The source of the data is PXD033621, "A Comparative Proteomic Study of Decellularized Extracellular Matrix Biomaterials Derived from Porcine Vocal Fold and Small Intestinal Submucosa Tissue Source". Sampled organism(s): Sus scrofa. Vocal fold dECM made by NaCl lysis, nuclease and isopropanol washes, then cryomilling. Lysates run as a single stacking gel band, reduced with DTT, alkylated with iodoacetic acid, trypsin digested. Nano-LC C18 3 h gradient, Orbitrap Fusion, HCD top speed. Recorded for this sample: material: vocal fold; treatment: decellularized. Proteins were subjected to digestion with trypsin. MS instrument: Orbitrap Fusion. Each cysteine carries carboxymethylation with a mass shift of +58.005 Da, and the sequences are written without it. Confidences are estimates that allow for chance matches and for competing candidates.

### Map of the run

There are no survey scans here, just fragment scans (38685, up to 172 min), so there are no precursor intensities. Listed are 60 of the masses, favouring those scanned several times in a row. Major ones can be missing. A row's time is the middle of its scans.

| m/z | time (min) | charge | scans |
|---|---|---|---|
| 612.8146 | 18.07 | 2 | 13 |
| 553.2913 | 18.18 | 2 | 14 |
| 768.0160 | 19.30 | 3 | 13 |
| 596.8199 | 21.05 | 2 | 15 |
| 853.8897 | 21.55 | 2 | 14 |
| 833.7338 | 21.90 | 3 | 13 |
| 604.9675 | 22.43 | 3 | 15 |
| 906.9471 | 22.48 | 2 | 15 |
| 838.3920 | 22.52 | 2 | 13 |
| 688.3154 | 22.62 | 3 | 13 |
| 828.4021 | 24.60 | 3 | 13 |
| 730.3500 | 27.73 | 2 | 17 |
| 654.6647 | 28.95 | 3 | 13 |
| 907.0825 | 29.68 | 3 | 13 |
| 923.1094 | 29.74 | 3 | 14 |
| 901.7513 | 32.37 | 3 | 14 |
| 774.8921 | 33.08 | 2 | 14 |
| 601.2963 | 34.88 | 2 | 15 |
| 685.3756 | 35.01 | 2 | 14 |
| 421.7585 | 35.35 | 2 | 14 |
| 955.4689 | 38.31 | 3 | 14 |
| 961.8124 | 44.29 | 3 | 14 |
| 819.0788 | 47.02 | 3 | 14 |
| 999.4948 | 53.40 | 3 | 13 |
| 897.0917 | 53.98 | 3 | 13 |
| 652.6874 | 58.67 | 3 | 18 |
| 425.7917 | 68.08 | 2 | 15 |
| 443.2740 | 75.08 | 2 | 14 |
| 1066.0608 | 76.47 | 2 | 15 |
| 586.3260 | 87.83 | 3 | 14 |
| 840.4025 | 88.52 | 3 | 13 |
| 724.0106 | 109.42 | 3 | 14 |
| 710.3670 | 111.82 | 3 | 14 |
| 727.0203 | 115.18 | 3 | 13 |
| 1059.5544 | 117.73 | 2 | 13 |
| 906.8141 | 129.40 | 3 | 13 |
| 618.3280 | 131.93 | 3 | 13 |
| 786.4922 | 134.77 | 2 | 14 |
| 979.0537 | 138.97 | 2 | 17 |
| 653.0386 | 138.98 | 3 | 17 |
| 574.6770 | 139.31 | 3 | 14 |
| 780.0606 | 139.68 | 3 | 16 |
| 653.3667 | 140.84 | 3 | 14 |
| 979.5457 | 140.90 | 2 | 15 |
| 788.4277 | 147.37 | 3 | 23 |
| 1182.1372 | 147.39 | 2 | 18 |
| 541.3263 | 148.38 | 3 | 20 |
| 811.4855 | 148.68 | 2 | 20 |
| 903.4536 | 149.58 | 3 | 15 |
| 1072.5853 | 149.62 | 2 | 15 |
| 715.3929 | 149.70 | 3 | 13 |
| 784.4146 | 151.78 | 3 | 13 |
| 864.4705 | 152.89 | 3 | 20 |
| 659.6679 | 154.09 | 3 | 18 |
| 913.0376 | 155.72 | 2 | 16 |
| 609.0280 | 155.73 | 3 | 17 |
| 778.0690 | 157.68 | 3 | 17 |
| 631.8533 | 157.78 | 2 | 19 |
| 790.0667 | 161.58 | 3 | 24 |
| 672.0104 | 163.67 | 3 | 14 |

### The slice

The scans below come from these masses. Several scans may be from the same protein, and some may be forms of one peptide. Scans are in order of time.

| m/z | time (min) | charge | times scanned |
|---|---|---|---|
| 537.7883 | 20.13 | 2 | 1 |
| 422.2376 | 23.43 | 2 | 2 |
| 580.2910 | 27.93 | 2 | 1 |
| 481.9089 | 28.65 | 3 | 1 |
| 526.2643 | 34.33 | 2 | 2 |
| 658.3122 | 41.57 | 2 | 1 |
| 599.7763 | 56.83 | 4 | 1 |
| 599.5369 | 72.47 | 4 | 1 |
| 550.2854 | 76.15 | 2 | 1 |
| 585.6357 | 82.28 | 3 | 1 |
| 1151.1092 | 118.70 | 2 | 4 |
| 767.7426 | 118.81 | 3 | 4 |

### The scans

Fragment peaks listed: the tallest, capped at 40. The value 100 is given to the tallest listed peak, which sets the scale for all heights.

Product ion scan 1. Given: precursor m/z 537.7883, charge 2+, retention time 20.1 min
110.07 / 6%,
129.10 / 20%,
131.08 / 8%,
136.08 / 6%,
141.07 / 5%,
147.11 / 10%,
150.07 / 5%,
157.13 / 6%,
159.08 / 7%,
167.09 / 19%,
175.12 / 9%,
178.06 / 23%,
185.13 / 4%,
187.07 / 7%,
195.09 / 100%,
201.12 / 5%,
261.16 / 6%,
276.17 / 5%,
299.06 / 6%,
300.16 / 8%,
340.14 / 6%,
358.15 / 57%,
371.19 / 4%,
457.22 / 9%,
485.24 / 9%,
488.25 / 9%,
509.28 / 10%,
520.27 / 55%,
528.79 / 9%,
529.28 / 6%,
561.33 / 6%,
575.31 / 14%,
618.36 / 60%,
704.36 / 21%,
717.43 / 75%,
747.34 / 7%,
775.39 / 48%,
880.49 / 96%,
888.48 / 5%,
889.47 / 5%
Suggested sequence: GHYVGTLTAR
ID confidence: very high
Close rivals: none
Peak assignments: {"175.12": "y1", "561.33": "y5", "618.36": "y6", "717.43": "y7", "880.49": "y8", "509.28": "y9 2+", "195.09": "b2", "358.15": "b3", "457.22": "b4", "340.14": "b3-H2O", "167.09": "a2", "528.79": "p-H2O 2+", "529.28": "p-NH3 2+", "131.08": "int GT-CO", "141.07": "int GT-H2O", "159.08": "int GT", "110.07": "H immonium", "136.08": "Y immonium"}
Likely interfering peptide: ADIAESQVNK/2 at m/z 537.78, with y1 147.11, b2 187.07, y2 261.16, b3 300.16, b4 371.19, y5 575.31, y6 704.36, y7 775.39, y8 888.48

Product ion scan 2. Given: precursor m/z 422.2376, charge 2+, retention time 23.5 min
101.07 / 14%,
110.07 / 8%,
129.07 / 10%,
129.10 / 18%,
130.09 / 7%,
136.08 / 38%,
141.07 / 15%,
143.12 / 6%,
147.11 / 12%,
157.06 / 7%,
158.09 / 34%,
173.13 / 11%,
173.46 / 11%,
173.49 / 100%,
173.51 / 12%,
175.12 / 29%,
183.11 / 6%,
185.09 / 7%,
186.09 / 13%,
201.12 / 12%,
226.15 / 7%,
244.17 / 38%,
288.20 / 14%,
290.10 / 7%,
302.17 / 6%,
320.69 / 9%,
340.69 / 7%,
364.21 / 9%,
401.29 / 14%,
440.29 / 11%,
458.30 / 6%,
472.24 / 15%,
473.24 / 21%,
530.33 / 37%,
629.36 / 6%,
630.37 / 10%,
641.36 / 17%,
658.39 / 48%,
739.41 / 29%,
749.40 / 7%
Suggested sequence: NAQEILR
ID confidence: very high
Close rivals: none
Peak assignments: {"175.12": "y1", "288.20": "y2", "401.29": "y3", "530.33": "y4", "658.39": "y5", "186.09": "b2", "641.36": "y5-NH3", "320.69": "y5-H2O 2+", "158.09": "a2", "101.07": "Q immonium"}

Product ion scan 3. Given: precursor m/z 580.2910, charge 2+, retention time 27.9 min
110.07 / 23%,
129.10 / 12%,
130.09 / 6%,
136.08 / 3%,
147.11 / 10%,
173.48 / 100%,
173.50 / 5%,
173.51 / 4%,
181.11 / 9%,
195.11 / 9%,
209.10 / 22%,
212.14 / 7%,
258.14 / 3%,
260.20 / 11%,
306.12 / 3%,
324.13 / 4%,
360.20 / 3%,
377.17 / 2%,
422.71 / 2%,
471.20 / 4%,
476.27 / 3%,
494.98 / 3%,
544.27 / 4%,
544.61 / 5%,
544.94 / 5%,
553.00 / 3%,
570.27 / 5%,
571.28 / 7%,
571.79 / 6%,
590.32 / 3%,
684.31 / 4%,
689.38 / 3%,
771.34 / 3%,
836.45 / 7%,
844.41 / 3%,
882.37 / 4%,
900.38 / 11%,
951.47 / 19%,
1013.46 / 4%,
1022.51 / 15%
Suggested sequence: HADFVNSELK
ID confidence: very high
Close rivals: none
Peak assignments: {"147.11": "y1", "260.20": "y2", "476.27": "y4", "590.32": "y5", "689.38": "y6", "836.45": "y7", "951.47": "y8", "1022.51": "y9", "209.10": "b2", "324.13": "b3", "471.20": "b4", "570.27": "b5", "684.31": "b6", "771.34": "b7", "900.38": "b8", "1013.46": "b9", "129.10": "y1-H2O", "130.09": "y1-NH3", "306.12": "b3-H2O", "377.17": "b7-H2O 2+", "882.37": "b8-H2O", "181.11": "a2", "571.28": "p-H2O 2+", "110.07": "H immonium"}

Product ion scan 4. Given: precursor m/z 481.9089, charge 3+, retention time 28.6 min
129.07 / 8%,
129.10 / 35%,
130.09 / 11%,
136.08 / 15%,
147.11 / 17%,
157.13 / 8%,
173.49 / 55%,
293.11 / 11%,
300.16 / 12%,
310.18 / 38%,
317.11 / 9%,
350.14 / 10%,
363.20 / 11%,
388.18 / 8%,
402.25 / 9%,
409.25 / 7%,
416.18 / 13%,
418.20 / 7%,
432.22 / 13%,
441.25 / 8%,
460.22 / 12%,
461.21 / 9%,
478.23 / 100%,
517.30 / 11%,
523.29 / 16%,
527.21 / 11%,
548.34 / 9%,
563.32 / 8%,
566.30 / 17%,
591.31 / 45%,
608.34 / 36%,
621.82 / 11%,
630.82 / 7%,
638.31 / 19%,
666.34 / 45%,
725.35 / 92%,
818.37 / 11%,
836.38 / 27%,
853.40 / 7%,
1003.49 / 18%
Suggested sequence: KAYDLQSDNVYK
ID confidence: very high
Close rivals: none
Peak assignments: {"147.11": "y1", "310.18": "y2", "409.25": "y3", "523.29": "y4", "638.31": "y5", "725.35": "y6", "853.40": "y7", "363.20": "b3", "478.23": "b4", "591.31": "b5", "129.10": "y1-H2O", "130.09": "y1-NH3", "836.38": "y7-NH3", "418.20": "y7-H2O 2+", "460.22": "b4-H2O", "563.32": "a5", "317.11": "int SDN", "350.14": "int AYD", "416.18": "int SDNV", "136.08": "Y immonium"}

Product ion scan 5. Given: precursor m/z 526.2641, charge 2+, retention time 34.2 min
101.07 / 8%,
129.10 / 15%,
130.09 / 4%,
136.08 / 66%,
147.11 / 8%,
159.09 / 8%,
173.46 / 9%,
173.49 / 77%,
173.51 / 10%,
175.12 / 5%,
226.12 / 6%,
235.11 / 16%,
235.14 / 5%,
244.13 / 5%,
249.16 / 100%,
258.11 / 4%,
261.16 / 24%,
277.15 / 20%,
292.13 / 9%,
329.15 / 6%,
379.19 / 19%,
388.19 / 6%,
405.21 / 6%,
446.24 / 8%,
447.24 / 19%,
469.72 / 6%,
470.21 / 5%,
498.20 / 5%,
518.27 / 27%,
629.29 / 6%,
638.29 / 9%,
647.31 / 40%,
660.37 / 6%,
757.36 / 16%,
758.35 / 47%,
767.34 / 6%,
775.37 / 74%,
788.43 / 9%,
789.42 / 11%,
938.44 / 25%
Suggested sequence: LYQEAWNK
ID confidence: very high
Close rivals: none
Peak assignments: {"147.11": "y1", "261.16": "y2", "447.24": "y3", "518.27": "y4", "647.31": "y5", "775.37": "y6", "388.19": "y6 2+", "938.44": "y7", "469.72": "y7 2+", "277.15": "b2", "405.21": "b3", "129.10": "y1-H2O", "130.09": "y1-NH3", "244.13": "y2-NH3", "757.36": "y6-H2O", "758.35": "y6-NH3", "379.19": "y6-H2O 2+", "249.16": "a2", "258.11": "int QE", "292.13": "int YQ", "329.15": "int QEA", "101.07": "Q immonium", "136.08": "Y immonium", "159.09": "W immonium"}

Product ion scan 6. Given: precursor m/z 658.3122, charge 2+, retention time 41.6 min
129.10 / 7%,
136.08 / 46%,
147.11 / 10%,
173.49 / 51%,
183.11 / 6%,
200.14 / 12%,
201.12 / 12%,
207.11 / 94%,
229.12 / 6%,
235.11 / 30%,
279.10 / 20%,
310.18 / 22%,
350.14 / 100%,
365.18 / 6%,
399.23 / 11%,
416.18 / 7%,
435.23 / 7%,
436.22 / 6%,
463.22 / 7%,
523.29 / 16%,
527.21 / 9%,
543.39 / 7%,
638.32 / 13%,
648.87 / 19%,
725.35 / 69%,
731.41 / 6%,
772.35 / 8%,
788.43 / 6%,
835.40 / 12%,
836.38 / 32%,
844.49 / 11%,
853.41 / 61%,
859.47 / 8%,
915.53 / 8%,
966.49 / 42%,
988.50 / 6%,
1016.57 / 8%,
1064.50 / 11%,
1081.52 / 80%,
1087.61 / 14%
Against scan 4, this peptide measures about 128.10 Da lighter. Shared peaks include scan 4's y1, y2, y4, y5, y6 and y7. Shifted by that mass: scan 4's b3 to 235.11 (b2 here), b4 to 350.14 (b3 here), b5 to 463.22 (b4 here).
Suggested sequence: AYDLQSDNVYK
ID confidence: very high
Close rivals: none
Peak assignments: {"147.11": "y1", "310.18": "y2", "523.29": "y4", "638.32": "y5", "725.35": "y6", "853.41": "y7", "966.49": "y8", "1081.52": "y9", "235.11": "b2", "350.14": "b3", "463.22": "b4", "129.10": "y1-H2O", "835.40": "y7-H2O", "836.38": "y7-NH3", "1064.50": "y9-NH3", "207.11": "a2", "435.23": "a4", "201.12": "int DL-CO", "229.12": "int DL", "279.10": "int YD", "416.18": "int SDNV", "136.08": "Y immonium"}
Likely interfering peptide: QVATALQNLQTK/2 at m/z 657.87, with y6 731.41, y7 844.49, y8 915.53, y9 1016.57, y10 1087.61

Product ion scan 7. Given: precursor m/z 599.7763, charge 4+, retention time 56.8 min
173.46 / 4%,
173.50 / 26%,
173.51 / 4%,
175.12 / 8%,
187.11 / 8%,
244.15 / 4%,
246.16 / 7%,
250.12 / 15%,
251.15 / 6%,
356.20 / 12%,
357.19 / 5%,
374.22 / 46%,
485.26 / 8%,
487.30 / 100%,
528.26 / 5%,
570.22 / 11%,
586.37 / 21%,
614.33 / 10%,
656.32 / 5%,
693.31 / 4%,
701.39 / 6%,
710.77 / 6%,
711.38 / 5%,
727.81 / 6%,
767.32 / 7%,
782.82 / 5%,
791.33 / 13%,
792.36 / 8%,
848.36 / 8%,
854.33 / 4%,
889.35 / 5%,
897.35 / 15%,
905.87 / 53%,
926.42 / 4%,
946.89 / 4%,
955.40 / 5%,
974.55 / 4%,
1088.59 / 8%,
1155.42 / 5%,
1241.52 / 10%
Suggested sequence: NYLHQWTCHPDQNDVIQAR
ID confidence: very high
Close rivals: none
Peak assignments: {"175.12": "y1", "246.16": "y2", "374.22": "y3", "487.30": "y4", "244.15": "y4 2+", "586.37": "y5", "701.39": "y6", "528.26": "b4", "656.32": "b5", "1241.52": "b9", "791.33": "b12 2+", "848.36": "b13 2+", "905.87": "b14 2+", "955.40": "b15 2+", "357.19": "y3-NH3", "926.42": "b7-NH3", "782.82": "b12-NH3 2+", "897.35": "b14-NH3 2+", "946.89": "b15-NH3 2+", "250.12": "a2", "251.15": "int LH", "570.22": "int PDQND"}

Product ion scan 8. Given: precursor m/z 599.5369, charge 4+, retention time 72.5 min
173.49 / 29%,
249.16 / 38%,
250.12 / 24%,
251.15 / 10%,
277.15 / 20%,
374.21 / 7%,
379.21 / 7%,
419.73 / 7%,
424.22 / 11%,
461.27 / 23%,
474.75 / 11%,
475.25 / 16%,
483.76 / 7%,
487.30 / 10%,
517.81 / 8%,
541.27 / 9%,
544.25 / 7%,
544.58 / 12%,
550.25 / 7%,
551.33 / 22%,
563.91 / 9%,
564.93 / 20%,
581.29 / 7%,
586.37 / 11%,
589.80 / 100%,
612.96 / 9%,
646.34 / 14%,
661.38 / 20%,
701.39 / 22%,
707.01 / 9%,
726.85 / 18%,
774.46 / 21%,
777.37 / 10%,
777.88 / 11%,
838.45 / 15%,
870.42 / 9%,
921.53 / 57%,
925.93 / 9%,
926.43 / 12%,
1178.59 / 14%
Suggested sequence: NYLHQWTCLPDQHDVIQAR
ID confidence: very high
Close rivals: none
Peak assignments: {"374.21": "y3", "487.30": "y4", "586.37": "y5", "701.39": "y6", "838.45": "y7", "419.73": "y7 2+", "483.76": "y8 2+", "541.27": "y9 2+", "1178.59": "y10", "589.80": "y10 2+", "646.34": "y11 2+", "726.85": "y12 2+", "777.37": "y13 2+", "870.42": "y14 2+", "474.75": "y8-H2O 2+", "475.25": "y8-NH3 2+", "581.29": "y10-NH3 2+", "925.93": "y15-NH3 2+", "250.12": "a2", "249.16": "int YL-CO", "251.15": "int LH", "277.15": "int YL", "777.88": "y13 2+ isotope", "926.43": "y15-NH3 2+ isotope"}

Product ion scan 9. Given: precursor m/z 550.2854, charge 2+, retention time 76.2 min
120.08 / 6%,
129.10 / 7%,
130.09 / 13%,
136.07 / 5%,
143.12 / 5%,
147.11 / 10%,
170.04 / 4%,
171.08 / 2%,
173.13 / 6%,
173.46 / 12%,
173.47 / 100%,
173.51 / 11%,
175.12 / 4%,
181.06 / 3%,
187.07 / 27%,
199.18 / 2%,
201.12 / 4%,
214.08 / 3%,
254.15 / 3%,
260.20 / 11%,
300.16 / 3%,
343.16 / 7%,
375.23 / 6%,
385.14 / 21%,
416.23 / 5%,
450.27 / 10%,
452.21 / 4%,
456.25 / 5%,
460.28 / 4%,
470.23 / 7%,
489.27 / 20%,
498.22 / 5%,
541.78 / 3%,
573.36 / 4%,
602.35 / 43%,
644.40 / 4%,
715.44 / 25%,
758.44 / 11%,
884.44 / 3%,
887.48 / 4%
Suggested sequence: (-17.03)-QSGEILNDIK
ID confidence: very high
Close rivals: none
Peak assignments: {"147.11": "y1", "260.20": "y2", "375.23": "y3", "489.27": "y4", "602.35": "y5", "715.44": "y6", "385.14": "b4", "498.22": "b5", "129.10": "y1-H2O", "130.09": "y1-NH3", "181.06": "b2-H2O", "171.08": "a2", "470.23": "a5", "541.78": "p-NH3 2+", "300.16": "int GEI", "343.16": "int LND", "456.25": "int ILND"}

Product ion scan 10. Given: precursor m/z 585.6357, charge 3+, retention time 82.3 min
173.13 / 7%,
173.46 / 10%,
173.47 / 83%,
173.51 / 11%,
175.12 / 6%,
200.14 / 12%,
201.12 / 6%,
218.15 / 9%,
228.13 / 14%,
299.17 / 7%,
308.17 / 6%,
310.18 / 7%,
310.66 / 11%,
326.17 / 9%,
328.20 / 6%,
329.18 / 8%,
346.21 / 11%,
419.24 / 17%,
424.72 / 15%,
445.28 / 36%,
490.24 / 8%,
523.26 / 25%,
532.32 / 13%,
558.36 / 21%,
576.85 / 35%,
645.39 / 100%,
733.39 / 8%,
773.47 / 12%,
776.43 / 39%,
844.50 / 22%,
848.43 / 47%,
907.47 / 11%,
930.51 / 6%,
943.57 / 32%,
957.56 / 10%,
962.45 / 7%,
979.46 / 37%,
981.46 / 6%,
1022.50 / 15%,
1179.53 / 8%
Suggested sequence: GIHNTPLDMMSIVQAK
ID confidence: very high
Close rivals: none
Peak assignments: {"218.15": "y2", "346.21": "y3", "445.28": "y4", "558.36": "y5", "645.39": "y6", "776.43": "y7", "907.47": "y8", "1022.50": "y9", "308.17": "b3", "523.26": "b5", "310.66": "b6 2+", "733.39": "b7", "848.43": "b8", "424.72": "b8 2+", "979.46": "b9", "490.24": "b9 2+", "200.14": "y2-H2O", "201.12": "y2-NH3", "328.20": "y3-H2O", "329.18": "y3-NH3", "962.45": "b9-NH3", "1179.53": "b11-H2O", "228.13": "int VQ", "299.17": "int VQA", "326.17": "int PLD"}

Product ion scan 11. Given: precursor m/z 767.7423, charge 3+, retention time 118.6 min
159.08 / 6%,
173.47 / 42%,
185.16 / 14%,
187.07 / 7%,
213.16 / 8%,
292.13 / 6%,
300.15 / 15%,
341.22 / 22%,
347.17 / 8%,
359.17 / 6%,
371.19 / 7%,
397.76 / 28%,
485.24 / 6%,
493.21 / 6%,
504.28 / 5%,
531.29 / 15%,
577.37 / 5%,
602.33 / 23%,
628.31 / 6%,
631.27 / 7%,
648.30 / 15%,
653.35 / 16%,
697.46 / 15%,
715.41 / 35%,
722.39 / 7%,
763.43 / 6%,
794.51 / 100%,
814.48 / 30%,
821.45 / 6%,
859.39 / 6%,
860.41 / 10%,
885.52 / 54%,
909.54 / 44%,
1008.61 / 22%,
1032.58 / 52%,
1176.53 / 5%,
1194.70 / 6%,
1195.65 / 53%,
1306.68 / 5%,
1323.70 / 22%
Suggested sequence: DALANYPNFTSVVDPPAVVLAK
ID confidence: very high
Close rivals: none
Peak assignments: {"697.46": "y7", "794.51": "y8", "397.76": "y8 2+", "909.54": "y9", "1008.61": "y10", "1194.70": "y12", "187.07": "b2", "300.15": "b3", "371.19": "b4", "485.24": "b5", "648.30": "b6", "859.39": "b8", "631.27": "b6-NH3", "1176.53": "b11-H2O", "159.08": "a2", "359.17": "int PNF", "577.37": "int PPAVVL"}
Likely interfering peptide: VIQYFAVIAAIGDR/2 at m/z 768.43, with b2 213.16, b3 341.22, y3 347.17, b4 504.28, y5 531.29, y6 602.33, y7 715.41, b6 722.39, y8 814.48, b7 821.45, y9 885.52, y10 1032.58, y11 1195.65, y12 1323.70

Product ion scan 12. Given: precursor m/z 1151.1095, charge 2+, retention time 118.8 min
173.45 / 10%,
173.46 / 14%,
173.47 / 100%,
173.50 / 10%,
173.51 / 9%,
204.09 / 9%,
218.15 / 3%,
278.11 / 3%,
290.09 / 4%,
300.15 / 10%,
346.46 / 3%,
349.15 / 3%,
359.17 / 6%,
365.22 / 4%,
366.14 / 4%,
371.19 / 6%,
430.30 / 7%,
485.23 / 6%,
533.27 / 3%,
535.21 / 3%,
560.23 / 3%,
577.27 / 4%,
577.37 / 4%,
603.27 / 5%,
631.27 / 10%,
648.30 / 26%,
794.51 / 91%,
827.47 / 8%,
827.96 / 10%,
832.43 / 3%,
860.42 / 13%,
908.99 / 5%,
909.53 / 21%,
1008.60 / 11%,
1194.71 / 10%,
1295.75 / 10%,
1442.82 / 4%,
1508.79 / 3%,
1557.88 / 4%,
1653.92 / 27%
The same neutral mass as scan 11, at another charge and at about the same time. Recurring here: scan 11's b3, b4, b5, b6, y8, y9, y10 and y12.
Suggested sequence: DALANYPNFTSVVDPPAVVLAK
ID confidence: very high
Close rivals: none
Peak assignments: {"218.15": "y2", "430.30": "y4", "794.51": "y8", "909.53": "y9", "1008.60": "y10", "1194.71": "y12", "1295.75": "y13", "1442.82": "y14", "1653.92": "y16", "827.47": "y16 2+", "908.99": "y17 2+", "300.15": "b3", "371.19": "b4", "485.23": "b5", "648.30": "b6", "631.27": "b6-NH3", "278.11": "int NY", "349.15": "int ANY", "359.17": "int PNF", "365.22": "int PPAV", "577.37": "int PPAVVL", "827.96": "y16 2+ isotope"}

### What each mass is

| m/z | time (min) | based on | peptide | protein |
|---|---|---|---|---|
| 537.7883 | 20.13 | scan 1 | GHYVGTLTAR | Nebulin isoform 3 (A0A481BBQ7) |
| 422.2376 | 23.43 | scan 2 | NAQEILR | Nebulin isoform 3 (A0A481BBQ7) |
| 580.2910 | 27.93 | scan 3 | HADFVNSELK | Nebulin isoform 3 (A0A481BBQ7) |
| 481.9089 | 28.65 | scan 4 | KAYDLQSDNVYK | Nebulin isoform 3 (A0A481BBQ7) |
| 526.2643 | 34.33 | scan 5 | LYQEAWNK | Nebulin isoform 3 (A0A481BBQ7) |
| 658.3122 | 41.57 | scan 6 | AYDLQSDNVYK | Nebulin isoform 3 (A0A481BBQ7) |
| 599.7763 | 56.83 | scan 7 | NYLHQWTCHPDQNDVIQAR | Nebulin isoform 3 (A0A481BBQ7) |
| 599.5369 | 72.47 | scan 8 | NYLHQWTCLPDQHDVIQAR | Nebulin isoform 3 (A0A481BBQ7) |
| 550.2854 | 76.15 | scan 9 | (-17.03)-QSGEILNDIK | Nebulin isoform 3 (A0A481BBQ7) |
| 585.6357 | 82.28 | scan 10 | GIHNTPLDMMSIVQAK | Nebulin isoform 3 (A0A481BBQ7) |
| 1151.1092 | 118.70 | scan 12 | DALANYPNFTSVVDPPAVVLAK | Nebulin isoform 3 (A0A481BBQ7) |
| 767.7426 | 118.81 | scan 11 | DALANYPNFTSVVDPPAVVLAK | Nebulin isoform 3 (A0A481BBQ7) |

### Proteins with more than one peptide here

- Scans 1, 2, 3, 4, 5, 6, 7, 8, 9, 10, 11 and 12: 11 peptides of Nebulin isoform 3 (A0A481BBQ7). These scans cover residues 3422-3429, 3541-3556, 3866-3872, 3988-3997, 4054-4072, 4141-4150, 4296-4326, 4363-4384 and 4457-4466 of its 6704 residues.